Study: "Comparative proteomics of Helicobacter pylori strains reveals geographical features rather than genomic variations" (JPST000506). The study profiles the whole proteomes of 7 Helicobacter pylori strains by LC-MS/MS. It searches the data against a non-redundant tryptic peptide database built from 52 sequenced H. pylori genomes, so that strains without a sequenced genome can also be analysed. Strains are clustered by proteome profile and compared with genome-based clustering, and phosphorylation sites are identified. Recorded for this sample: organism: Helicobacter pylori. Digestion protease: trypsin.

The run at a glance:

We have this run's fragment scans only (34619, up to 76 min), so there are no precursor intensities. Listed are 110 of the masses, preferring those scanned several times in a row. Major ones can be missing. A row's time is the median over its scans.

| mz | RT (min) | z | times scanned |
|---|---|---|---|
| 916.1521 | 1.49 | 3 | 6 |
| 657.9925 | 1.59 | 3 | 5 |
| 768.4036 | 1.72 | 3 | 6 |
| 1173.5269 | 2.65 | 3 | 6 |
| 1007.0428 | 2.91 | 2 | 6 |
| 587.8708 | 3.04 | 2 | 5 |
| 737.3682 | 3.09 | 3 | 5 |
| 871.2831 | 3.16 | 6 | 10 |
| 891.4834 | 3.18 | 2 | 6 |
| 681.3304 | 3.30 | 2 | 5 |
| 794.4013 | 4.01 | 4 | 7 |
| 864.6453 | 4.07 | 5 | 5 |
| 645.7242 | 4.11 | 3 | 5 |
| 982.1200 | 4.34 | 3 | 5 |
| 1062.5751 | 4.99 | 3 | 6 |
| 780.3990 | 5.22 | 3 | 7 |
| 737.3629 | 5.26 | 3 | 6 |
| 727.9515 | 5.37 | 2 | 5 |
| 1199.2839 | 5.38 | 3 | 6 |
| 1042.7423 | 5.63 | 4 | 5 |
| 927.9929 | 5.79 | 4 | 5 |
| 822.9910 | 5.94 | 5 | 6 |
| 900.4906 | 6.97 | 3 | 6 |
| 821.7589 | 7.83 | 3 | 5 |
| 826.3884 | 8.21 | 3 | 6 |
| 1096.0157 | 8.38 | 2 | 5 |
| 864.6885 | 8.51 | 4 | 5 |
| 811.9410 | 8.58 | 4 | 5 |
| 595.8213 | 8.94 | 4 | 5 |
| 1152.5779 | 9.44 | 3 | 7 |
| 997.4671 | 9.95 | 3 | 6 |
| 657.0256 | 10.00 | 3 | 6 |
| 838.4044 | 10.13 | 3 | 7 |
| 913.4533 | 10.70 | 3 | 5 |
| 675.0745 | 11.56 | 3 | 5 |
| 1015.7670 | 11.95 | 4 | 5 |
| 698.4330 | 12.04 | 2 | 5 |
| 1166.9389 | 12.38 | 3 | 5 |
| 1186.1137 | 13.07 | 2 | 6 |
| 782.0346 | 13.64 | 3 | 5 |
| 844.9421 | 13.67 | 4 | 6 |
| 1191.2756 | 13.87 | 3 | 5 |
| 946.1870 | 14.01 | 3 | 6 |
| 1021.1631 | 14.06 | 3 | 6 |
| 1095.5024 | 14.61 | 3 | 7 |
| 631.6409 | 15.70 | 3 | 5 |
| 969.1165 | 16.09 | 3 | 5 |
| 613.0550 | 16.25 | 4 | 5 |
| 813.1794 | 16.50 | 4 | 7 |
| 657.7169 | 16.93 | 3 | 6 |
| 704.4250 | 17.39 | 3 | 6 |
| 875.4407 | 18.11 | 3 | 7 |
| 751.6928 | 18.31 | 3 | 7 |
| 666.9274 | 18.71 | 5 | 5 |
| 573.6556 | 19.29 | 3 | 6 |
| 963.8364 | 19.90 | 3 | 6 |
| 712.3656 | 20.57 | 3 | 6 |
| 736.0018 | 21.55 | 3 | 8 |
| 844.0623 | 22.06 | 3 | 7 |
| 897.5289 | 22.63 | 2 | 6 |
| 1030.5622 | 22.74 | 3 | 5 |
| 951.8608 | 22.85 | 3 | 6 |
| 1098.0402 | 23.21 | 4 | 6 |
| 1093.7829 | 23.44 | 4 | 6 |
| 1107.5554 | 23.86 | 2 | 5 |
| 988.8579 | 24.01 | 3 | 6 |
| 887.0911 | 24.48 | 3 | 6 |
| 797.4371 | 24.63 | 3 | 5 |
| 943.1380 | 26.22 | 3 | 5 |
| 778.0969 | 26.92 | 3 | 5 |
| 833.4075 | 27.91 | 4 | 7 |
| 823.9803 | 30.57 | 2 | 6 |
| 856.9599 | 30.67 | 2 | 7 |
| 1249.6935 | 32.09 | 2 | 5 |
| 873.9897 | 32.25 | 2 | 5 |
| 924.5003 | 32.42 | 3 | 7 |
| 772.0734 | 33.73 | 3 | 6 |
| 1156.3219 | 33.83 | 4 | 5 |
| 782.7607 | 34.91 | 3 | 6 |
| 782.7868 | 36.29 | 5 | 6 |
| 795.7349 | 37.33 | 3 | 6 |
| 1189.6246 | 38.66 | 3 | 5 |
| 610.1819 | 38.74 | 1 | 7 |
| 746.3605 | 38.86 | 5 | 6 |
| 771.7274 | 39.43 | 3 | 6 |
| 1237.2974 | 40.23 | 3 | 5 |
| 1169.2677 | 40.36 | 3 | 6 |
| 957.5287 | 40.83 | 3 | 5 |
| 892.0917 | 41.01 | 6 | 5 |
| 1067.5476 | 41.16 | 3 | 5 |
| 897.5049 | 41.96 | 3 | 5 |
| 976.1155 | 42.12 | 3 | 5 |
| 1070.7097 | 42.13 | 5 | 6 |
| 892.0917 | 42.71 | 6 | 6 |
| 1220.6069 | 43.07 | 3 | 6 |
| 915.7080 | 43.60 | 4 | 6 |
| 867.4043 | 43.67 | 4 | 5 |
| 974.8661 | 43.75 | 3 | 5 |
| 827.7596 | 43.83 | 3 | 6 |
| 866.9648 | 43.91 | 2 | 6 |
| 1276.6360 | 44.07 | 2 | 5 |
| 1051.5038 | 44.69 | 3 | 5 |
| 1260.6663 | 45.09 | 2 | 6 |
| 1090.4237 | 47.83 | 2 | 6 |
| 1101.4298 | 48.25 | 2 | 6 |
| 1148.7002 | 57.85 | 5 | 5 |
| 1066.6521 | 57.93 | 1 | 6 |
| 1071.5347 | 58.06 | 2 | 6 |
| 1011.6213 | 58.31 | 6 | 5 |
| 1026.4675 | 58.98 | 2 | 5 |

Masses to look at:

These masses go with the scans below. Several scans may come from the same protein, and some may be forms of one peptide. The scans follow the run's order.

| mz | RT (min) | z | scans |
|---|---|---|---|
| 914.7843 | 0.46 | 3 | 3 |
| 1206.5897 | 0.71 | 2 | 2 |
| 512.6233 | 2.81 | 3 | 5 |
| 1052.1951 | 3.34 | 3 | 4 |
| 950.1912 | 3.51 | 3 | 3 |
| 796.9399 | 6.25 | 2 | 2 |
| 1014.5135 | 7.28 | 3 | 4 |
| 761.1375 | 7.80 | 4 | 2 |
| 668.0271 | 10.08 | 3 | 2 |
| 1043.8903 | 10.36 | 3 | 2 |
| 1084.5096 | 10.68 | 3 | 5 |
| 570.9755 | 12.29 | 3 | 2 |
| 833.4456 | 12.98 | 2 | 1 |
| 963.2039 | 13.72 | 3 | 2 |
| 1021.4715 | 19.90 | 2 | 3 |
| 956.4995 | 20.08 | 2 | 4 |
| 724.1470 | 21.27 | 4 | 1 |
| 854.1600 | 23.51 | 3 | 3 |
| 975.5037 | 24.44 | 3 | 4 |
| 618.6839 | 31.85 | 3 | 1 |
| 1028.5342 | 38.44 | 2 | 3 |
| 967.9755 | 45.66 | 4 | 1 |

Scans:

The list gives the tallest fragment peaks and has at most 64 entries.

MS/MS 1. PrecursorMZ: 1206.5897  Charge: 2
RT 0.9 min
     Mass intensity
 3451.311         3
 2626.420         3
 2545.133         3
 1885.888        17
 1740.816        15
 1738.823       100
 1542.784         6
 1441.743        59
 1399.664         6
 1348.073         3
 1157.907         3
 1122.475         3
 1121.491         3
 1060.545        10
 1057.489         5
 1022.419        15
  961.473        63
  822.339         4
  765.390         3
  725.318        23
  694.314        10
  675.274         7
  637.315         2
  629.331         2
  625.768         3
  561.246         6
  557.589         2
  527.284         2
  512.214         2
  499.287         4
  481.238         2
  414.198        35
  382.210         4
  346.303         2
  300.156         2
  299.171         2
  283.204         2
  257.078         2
Interpretation: [Carbamidomethyl]-GLADIFPEINEVYEQGLYER, very low
Protein: Probable chromosome-partitioning protein ParB (parB, O25758), if the peptide is right
Fragment matches: b3+ (299.171); internal LAD (300.156); b4+ (414.198); a5+ (499.287); b5+ (527.284); y6+ (765.390); y8+ (1057.489); y11+ (1399.664); y14+ (1738.823); y15+ (1885.888)

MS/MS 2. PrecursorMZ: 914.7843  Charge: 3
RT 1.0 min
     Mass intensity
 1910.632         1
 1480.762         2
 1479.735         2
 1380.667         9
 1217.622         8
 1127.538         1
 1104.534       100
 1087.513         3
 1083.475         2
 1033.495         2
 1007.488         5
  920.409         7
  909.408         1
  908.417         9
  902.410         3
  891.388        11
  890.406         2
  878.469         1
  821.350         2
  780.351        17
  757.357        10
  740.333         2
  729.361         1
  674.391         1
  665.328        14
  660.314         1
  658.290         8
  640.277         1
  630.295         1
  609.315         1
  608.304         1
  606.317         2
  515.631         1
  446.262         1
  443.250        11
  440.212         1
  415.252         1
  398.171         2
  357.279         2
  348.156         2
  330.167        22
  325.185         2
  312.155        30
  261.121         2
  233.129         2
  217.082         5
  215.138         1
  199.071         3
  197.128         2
Interpretation: DTLIYPYSFYVYLPVQN[Deamidated]GENFAK, very high
Protein: Succinyldiaminopimelate transaminase (HG562_03775, A0AAE7PJJ4)
Fragment matches: internal PV (197.128); b2-H2O+ (199.071); internal TL (215.138); b2+ (217.082); b3-H2O+ (312.155); internal PVQ (325.185); b3+ (330.167); internal PYS (348.156); internal YSF (398.171); b4+ (443.250); b5+ (606.317); y5+ (608.304); y11++ (609.315); internal PYSFY (658.290); y6+ (665.328); internal PYSFYV (757.357); y7+ (780.351); y8-H2O+ (890.406); y8-NH3+ (891.388); y8+ (908.417); y9+ (1007.488); y10-NH3+ (1087.513); y10+ (1104.534); y11+ (1217.622); y12+ (1380.667); y13+ (1479.735)

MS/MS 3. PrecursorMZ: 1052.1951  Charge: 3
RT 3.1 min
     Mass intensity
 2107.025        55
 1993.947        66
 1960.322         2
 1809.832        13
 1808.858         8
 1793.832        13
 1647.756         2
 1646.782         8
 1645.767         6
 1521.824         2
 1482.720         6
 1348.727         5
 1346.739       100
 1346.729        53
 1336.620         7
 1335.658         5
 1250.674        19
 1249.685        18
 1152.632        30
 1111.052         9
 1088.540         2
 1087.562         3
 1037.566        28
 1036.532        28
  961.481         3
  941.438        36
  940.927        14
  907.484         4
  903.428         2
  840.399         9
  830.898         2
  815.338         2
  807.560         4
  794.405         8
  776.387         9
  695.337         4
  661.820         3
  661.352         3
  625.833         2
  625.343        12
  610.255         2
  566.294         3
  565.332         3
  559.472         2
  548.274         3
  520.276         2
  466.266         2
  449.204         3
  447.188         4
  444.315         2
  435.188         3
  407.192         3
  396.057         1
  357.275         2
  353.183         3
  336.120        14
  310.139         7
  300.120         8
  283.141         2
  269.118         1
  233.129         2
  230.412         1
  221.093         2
Interpretation: IEEVHSVLEPSDFYYPPN[Deamidated]GLFFEIALK, moderate
Protein: Replicative DNA helicase (A0A6F8EFF1), if the peptide is right
Fragment matches: internal PSD (300.120); internal PPN[Deamidated] (310.139); y4+ (444.315); internal PSDF (447.188); internal PSDFY (610.255); y11++ (625.343); b6+ (695.337); b7-H2O+ (776.387); b7+ (794.405); b8+ (907.484); b9+ (1036.532); y10+ (1152.632); y11+ (1249.685); b12+ (1335.658); y12+ (1346.739); b13+ (1482.720); b14+ (1645.767); b14+ 13C (1646.782); b15+ (1808.858)

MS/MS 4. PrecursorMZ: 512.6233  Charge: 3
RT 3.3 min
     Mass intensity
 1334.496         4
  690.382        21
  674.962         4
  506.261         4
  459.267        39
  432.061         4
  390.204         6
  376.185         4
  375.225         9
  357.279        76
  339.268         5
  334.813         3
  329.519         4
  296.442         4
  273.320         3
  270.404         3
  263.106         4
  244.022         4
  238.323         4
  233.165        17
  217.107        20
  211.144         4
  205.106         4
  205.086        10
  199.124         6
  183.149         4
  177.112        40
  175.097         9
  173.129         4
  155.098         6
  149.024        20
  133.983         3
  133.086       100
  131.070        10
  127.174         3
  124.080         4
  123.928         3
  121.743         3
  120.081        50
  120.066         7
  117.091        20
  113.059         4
Interpretation: LFEVFPLALMVEK, high
Protein: Fructose-1,6-bisphosphatase class 1 (fbp, A0A0L0Q431)
Fragment matches: imm(F) (120.081); a2+ (233.165); y3+ (375.225); b3+ (390.204); y4+ (506.261); y6+ (690.382)

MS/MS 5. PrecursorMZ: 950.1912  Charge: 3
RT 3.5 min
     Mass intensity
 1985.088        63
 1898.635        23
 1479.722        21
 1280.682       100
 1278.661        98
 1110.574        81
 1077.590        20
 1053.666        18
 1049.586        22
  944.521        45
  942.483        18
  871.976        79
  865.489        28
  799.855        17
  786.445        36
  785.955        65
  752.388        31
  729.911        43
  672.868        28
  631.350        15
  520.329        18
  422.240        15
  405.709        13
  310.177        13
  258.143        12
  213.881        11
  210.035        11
Interpretation: KGIQDLERLYQLLGDLQISQNLYK, high
Protein: Histidine--tRNA ligase (hisS, A0AB36KBN9)
Fragment matches: y2+ (310.177); b11++ (672.868); y6+ (752.388); b13++ (785.955); y7+ (865.489); b15++ (871.976); p-NH3+++ (944.521); y11+ (1278.661)

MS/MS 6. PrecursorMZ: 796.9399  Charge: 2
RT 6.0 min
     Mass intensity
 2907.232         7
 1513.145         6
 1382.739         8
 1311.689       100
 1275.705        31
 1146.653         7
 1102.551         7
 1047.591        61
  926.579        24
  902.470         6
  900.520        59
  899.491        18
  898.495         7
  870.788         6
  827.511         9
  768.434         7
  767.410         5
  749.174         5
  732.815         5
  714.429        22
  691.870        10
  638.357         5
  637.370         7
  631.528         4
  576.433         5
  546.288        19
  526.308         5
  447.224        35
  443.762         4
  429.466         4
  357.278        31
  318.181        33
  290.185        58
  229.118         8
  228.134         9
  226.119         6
Interpretation: [Carbamidomethyl]-LFEVFPLALMVEK, very low
Protein: Fructose-1,6-bisphosphatase class 1 (fbp, A0A0L0Q431), if the peptide is right
Fragment matches: internal EV (229.118); a2+ (290.185); b2+ (318.181); b3+ (447.224); internal PLALM (526.308); b4+ (546.288); y11++ (638.357); y8+ (900.520); y9+ (1047.591); y10+ (1146.653); y11+ (1275.705)

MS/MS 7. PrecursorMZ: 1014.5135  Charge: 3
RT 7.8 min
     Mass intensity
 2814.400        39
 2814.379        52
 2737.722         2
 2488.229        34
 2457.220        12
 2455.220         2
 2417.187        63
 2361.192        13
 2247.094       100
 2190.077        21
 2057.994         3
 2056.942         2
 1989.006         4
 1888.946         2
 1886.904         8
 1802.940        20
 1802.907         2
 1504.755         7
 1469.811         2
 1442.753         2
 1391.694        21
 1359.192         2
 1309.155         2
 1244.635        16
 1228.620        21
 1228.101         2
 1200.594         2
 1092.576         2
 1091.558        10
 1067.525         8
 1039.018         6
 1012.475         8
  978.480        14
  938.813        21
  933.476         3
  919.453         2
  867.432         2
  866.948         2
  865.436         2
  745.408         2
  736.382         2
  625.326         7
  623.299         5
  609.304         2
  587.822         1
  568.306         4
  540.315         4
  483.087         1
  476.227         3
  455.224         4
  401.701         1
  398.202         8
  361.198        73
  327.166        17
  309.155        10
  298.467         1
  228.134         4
Interpretation: NIPTQAGLGGGSADAGGLLYHLNQIFDWR, very high
Protein: 4-(cytidine 5'-diphospho)-2-C-methyl-D-erythritol kinase (F7218_03245, A0A7K1NZP8)
Fragment matches: b2+ (228.134); internal PTQ-H2O (309.155); internal PTQ (327.166); y2+ (361.198); internal PTQA (398.202); internal PTQAG (455.224); y3+ (476.227); internal PTQAGL (568.306); y4+ (623.299); b6+ (625.326); y5+ (736.382); y7+ (978.480); y8+ (1091.558); y23-NH3++ (1200.594); y9+ (1228.620); y24++ (1244.635); y26++ (1359.192); y10+ (1391.694); y11+ (1504.755); y15+ (1802.940); y17+ (1989.006); y18-H2O+ (2057.994); y20+ (2190.077); y21+ (2247.094); y23+ (2417.187); y24+ (2488.229); y27+ (2814.400)

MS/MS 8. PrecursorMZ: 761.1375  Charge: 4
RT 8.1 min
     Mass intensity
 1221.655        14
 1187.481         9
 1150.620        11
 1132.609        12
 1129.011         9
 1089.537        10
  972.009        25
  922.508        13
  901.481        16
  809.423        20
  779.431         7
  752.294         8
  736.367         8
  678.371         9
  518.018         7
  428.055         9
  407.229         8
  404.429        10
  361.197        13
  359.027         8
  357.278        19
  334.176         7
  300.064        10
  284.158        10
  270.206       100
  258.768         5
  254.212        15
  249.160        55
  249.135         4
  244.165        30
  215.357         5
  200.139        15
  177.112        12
Interpretation: NIPTQAGLGGGSADAGGLLYHLNQIFDWR, low
Protein: 4-(cytidine 5'-diphospho)-2-C-methyl-D-erythritol kinase (F7218_03245, A0A7K1NZP8), if the peptide is right
Fragment matches: a2+ (200.139); y2+ (361.197); y5+ (736.367); y12++ (809.423); b23++ (1089.537)

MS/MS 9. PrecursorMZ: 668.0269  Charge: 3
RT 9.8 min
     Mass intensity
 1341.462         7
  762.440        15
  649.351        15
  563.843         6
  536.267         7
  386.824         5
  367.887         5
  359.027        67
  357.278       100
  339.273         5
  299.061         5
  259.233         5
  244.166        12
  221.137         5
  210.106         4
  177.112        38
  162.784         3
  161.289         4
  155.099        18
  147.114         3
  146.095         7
Interpretation: GVLEEILEEEVIIEYPK, high
Protein: a variant or close relative of Arginine--tRNA ligase (argS, P56128)
Fragment matches: y1+ (147.114); y2+ (244.166); y4+ (536.267); y5+ (649.351); y6+ (762.440)

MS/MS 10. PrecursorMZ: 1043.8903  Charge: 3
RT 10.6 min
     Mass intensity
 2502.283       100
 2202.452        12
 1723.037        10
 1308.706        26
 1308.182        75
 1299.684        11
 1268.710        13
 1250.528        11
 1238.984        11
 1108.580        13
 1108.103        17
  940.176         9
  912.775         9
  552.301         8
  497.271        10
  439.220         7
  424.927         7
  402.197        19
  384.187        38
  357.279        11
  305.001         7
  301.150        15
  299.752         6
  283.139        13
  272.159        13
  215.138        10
Interpretation: NSVTILNSSGGITYNNLLNHALNSLTSALK, low
Protein: Toxin (HGK51_01485, A0ABD7CC45), if the peptide is right
Fragment matches: internal TI (215.138); internal GIT (272.159); b3-H2O+ (283.139); b3+ (301.150); b4-H2O+ (384.187); b4+ (402.197); b5-H2O+ (497.271); y12+ (1268.710); y25-NH3++ (1299.684); y25++ (1308.182); y24+ (2502.283)

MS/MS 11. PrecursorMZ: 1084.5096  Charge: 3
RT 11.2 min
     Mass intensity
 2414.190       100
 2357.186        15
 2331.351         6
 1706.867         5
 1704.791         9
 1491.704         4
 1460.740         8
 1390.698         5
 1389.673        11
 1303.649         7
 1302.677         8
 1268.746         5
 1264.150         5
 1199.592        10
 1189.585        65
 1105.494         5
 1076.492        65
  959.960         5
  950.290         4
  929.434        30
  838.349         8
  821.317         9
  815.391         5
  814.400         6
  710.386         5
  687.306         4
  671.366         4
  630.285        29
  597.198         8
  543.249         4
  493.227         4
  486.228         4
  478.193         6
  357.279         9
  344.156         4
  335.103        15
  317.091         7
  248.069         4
Interpretation: C[Carbamidomethyl]SSFDQIGPITQNVEDASILFDAISGHDSK, low; else C[Carbamidomethyl]SSFDQIGPITQNVEDASLLFDAISGHDSK, low
The sequence fits with Ile and with Leu.
Protein: Glutamyl-tRNA(Gln) amidotransferase subunit A (gatA, A0A7K1P0N0)
Fragment matches, assuming the first: b2+ (248.069); b3-H2O+ (317.091); b3+ (335.103); internal TQN (344.156); internal SFDQ (478.193); y4+ (486.228); y5+ (543.249); b5+ (597.198); y6+ (630.285); y8+ (814.400); b7-NH3+ (821.317); b7+ (838.349); y9+ (929.434); y10+ (1076.492); b10+ (1105.494); y11+ (1189.585); y24++ (1264.150); y12+ (1302.677); y13+ (1389.673); y14+ (1460.740); y16+ (1704.791); y22+ (2357.186); y23+ (2414.190)

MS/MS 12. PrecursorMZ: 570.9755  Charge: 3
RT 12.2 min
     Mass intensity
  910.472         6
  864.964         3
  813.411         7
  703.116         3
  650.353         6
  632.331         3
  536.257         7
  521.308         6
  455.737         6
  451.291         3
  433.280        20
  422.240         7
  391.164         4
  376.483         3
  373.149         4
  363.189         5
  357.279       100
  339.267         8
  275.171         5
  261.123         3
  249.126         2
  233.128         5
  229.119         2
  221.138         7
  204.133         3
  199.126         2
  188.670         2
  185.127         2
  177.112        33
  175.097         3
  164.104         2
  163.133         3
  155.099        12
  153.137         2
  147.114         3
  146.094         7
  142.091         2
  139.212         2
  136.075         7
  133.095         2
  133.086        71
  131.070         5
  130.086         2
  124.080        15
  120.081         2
Interpretation: no reliable match

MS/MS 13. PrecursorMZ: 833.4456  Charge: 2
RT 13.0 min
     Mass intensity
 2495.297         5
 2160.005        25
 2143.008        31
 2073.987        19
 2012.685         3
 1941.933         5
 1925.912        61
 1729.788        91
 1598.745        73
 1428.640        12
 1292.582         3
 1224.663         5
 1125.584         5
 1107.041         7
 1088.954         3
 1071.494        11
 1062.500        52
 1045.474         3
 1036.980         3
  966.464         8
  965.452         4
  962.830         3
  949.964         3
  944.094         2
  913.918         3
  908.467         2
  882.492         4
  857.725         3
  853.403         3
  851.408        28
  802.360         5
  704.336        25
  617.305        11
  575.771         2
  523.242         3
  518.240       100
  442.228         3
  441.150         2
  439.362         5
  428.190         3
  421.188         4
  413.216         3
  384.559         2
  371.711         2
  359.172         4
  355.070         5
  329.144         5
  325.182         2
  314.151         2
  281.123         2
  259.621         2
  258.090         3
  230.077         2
Interpretation: [Carbamidomethyl]-DGVLVFNQISEFLK, very low; else D[Carbamidomethyl]GVLVFNQISEFLK, very low
The doubt is over which residue is modified.
Protein: site-specific DNA-methyltransferase (adenine-specific) (BB406_00170, A0AAE5P0I7), if the peptide is right
Fragment matches, assuming the first: b2+ (230.077); b3+ (329.144); b4+ (442.228); y9+ (1125.584); y10+ (1224.663)

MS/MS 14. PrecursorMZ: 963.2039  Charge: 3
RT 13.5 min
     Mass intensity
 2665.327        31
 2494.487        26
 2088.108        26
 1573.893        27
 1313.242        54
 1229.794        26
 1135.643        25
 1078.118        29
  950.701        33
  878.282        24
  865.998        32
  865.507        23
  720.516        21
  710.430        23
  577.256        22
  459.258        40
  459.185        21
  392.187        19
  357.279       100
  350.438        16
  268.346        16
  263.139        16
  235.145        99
Interpretation: VYGGELNAQILGVISNYEILRPLVEK, low
Protein: Formyltetrahydrofolate deformylase (purU, A0AB37UX49), if the peptide is right
Fragment matches: a2+ (235.145); b2+ (263.139); y15++ (865.507); y19++ (1078.118); y24++ (1313.242); y13+ (1573.893)

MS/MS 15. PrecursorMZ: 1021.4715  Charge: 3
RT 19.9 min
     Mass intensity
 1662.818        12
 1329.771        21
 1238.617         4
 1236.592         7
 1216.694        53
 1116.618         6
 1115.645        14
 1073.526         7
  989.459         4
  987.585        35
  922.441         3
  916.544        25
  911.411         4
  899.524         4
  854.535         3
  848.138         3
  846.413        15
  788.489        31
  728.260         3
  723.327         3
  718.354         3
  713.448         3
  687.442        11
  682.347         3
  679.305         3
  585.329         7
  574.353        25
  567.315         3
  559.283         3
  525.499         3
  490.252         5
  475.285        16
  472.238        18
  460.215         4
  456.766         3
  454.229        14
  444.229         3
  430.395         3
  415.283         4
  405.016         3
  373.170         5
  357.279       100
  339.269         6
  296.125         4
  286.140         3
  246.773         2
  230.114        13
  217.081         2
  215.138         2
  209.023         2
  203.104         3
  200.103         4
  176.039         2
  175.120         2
Interpretation: no peptide assigned

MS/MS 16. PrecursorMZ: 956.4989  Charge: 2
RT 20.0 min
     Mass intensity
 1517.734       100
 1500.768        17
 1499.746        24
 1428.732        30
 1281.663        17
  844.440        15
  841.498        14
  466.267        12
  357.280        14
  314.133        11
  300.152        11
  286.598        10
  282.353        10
Interpretation: ELGIAFIDYLQLMSGNK, high
Protein: a variant or close relative of Replicative DNA helicase (A0A6F8EFF1)
Fragment matches: b3+ (300.152); b5-H2O+ (466.267); y11+ (1281.663); y12+ (1428.732); y13+ (1499.746)

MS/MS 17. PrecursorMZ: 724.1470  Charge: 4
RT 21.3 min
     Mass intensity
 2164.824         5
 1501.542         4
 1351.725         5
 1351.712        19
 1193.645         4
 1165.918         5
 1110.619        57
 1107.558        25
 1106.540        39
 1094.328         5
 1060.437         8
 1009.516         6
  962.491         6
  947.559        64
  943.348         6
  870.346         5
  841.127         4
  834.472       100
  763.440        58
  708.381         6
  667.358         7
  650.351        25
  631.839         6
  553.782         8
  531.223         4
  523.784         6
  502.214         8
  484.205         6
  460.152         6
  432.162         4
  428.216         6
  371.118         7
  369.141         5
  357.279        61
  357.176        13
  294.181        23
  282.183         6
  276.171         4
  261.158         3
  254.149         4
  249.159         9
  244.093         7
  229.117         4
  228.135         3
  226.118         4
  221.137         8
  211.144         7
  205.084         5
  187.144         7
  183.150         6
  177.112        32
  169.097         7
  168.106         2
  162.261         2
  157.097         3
Interpretation: KH[Carbamidomethyl]SANIPAGIFSAPILLPALC[Carbamidomethyl]ELFEK, very low; else [Carbamidomethyl]-KHSANIPAGIFSAPILLPALC[Carbamidomethyl]ELFEK, very low; else K[Carbamidomethyl]HSANIPAGIFSAPILLPALC[Carbamidomethyl]ELFEK, very low
The doubt is over which residue is modified.
Protein: Dihydroorotase (pyrC, P56465), if the peptide is right
Fragment matches, assuming the first: y9++ (553.782); b12-H2O++ (631.839); b13-H2O++ (667.358); b6+ (708.381); b11+ (1193.645); b13+ (1351.712)

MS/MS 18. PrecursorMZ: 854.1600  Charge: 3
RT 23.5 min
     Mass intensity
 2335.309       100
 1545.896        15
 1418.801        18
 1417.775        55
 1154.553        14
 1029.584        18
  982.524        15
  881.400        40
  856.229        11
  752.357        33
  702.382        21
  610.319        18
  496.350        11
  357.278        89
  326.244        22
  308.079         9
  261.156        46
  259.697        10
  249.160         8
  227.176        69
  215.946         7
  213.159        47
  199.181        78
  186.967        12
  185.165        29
Interpretation: ILYLLDNGIKPEEILLLTFTNK, high
Protein: DNA 3'-5' helicase (BB406_06470, A0AAE5U895)
Fragment matches: a2+ (199.181); b2+ (227.176); y2+ (261.156); y5+ (610.319); y18++ (1029.584); y12+ (1417.775); y13+ (1545.896)

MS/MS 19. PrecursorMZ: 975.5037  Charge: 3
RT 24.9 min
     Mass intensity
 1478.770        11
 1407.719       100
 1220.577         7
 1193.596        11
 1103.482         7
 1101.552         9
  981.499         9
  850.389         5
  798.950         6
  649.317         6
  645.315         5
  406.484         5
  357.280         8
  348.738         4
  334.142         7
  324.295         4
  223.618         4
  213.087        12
Interpretation: VSSDFISNPSSVIIAPDLTFTLENMVK, low
Protein: Glyceraldehyde-3-phosphate dehydrogenase (BB451_06975, A0AB73RDJ8), if the peptide is right
Fragment matches: internal PD (213.087); b6+ (649.317); b8+ (850.389); y8+ (981.499); b11-H2O+ (1103.482); b12+ (1220.577); y12+ (1407.719); y13+ (1478.770)

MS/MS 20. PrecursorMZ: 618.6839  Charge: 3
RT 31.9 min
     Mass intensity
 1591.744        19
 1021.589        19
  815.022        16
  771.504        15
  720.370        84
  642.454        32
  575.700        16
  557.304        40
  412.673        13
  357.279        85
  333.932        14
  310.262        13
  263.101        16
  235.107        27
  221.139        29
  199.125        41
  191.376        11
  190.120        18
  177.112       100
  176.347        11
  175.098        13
Interpretation: RTIADYLSYEVGLILK, high
Protein: site-specific DNA-methyltransferase (adenine-specific) (BB406_00170, A0AAE5P0I7)
Fragment matches: b5+ (557.304); y6+ (642.454); b6+ (720.370); y7+ (771.504); y9+ (1021.589)

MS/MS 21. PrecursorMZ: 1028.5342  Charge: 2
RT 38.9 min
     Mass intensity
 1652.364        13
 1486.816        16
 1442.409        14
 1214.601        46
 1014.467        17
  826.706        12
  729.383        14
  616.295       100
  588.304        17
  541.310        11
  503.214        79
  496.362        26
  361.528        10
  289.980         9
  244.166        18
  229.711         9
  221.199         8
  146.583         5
Interpretation: [Gln->pyro-Glu]-QLYDLLLSIQQGEQEAPK, high
Protein: Branched-chain-amino-acid aminotransferase (ilvE, Q9ZJF1)
Fragment matches: y2+ (244.166); b4+ (503.214); a5+ (588.304); b5+ (616.295); b6+ (729.383); y11+ (1214.601)

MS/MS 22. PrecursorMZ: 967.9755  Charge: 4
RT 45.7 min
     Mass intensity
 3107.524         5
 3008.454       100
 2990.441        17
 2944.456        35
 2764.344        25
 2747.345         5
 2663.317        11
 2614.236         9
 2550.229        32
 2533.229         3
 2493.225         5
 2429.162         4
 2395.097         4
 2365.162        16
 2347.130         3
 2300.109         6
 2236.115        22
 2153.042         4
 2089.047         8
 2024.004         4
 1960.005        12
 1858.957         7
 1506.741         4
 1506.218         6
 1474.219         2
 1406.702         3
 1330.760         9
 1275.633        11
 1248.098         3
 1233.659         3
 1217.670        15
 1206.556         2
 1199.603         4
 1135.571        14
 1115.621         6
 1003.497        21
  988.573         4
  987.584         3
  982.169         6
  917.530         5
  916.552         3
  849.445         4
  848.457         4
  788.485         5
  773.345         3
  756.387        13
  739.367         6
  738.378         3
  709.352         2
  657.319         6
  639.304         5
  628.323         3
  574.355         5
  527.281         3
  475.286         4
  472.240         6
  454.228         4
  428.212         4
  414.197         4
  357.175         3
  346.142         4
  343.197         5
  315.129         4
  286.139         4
Interpretation: TQLQDAVPM[Carbamidomethyl]TLGQEFETYALM[Oxidation]VDRDIEQVLDAR, very low; else TQLQDAVPMTLGQE[Carbamidomethyl]FETYALM[Oxidation]VDRDIEQVLDAR, very low
The doubt is over which residue is modified.
Protein: Aspartate ammonia-lyase (aspA, P56149), if the peptide is right
Fragment matches, assuming the first: b3+ (343.197); b4-NH3+ (454.228); b6-H2O+ (639.304); b6+ (657.319); b7-H2O+ (738.378); b7-NH3+ (739.367); b7+ (756.387); y17-H2O++ (1003.497); y16-CH4SO+ (1858.957); y17-CH4SO+ (1960.005); y17+ (2024.004); y18-CH4SO+ (2089.047); y18+ (2153.042); y19-CH4SO+ (2236.115); y19+ (2300.109); y20-CH4SO+ (2365.162); y20+ (2429.162); y21-CH4SO+ (2493.225); y22-CH4SO+ (2550.229); y22+ (2614.236); y23-CH4SO+ (2663.317)

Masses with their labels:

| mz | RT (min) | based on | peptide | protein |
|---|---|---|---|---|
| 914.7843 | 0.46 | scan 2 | DTLIYPYSFYVYLPVQN[Deamidated]GENFAK | Succinyldiaminopimelate transaminase (A0AAE7PJJ4) |
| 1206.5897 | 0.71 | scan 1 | [Carbamidomethyl]-GLADIFPEINEVYEQGLYER (only a guess) | parB, if the peptide is right |
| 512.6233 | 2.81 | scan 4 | LFEVFPLALMVEK | fbp |
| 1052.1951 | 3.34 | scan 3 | IEEVHSVLEPSDFYYPPN[Deamidated]GLFFEIALK (uncertain) | Replicative DNA helicase (A0A6F8EFF1), if the peptide is right |
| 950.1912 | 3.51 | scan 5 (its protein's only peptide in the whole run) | KGIQDLERLYQLLGDLQISQNLYK | hisS (rests on one peptide) |
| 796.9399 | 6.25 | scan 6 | [Carbamidomethyl]-LFEVFPLALMVEK (only a guess) | fbp, if the peptide is right |
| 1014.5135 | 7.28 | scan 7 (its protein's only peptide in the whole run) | NIPTQAGLGGGSADAGGLLYHLNQIFDWR | 4-(cytidine 5'-diphospho)-2-C-methyl-D-erythritol kinase (A0A7K1NZP8) (rests on one peptide) |
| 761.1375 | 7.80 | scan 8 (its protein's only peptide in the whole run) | NIPTQAGLGGGSADAGGLLYHLNQIFDWR (uncertain) | 4-(cytidine 5'-diphospho)-2-C-methyl-D-erythritol kinase (A0A7K1NZP8), if the peptide is right (rests on one peptide) |
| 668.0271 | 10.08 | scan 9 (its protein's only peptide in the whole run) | GVLEEILEEEVIIEYPK | a variant or close relative of argS (rests on one peptide) |
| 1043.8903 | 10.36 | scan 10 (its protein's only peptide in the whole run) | NSVTILNSSGGITYNNLLNHALNSLTSALK (uncertain) | Toxin (A0ABD7CC45), if the peptide is right (rests on one peptide) |
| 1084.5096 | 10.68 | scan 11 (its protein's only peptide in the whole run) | C[Carbamidomethyl]SSFDQIGPITQNVEDASILFDAISGHDSK (I or L uncertain) | gatA (rests on one peptide) |
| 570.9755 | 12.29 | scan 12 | unknown | - |
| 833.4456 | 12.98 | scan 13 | [Carbamidomethyl]-DGVLVFNQISEFLK (only a guess) | site-specific DNA-methyltransferase (adenine-specific) (A0AAE5P0I7), if the peptide is right |
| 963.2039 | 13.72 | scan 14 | VYGGELNAQILGVISNYEILRPLVEK (uncertain) | purU, if the peptide is right |
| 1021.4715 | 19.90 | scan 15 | unknown | - |
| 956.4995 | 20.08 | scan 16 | ELGIAFIDYLQLMSGNK | a variant or close relative of Replicative DNA helicase (A0A6F8EFF1) |
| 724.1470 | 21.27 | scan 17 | KH[Carbamidomethyl]SANIPAGIFSAPILLPALC[Carbamidomethyl]ELFEK (only a guess) | pyrC, if the peptide is right |
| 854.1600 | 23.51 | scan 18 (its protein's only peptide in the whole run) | ILYLLDNGIKPEEILLLTFTNK | DNA 3'-5' helicase (A0AAE5U895) (rests on one peptide) |
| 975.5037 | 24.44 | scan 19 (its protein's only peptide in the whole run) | VSSDFISNPSSVIIAPDLTFTLENMVK (uncertain) | Glyceraldehyde-3-phosphate dehydrogenase (A0AB73RDJ8), if the peptide is right (rests on one peptide) |
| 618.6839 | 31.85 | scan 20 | RTIADYLSYEVGLILK | site-specific DNA-methyltransferase (adenine-specific) (A0AAE5P0I7) |
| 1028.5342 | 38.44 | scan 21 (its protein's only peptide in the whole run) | [Gln->pyro-Glu]-QLYDLLLSIQQGEQEAPK | ilvE (rests on one peptide) |
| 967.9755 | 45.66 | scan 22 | TQLQDAVPM[Carbamidomethyl]TLGQEFETYALM[Oxidation]VDRDIEQVLDAR (only a guess) | aspA, if the peptide is right |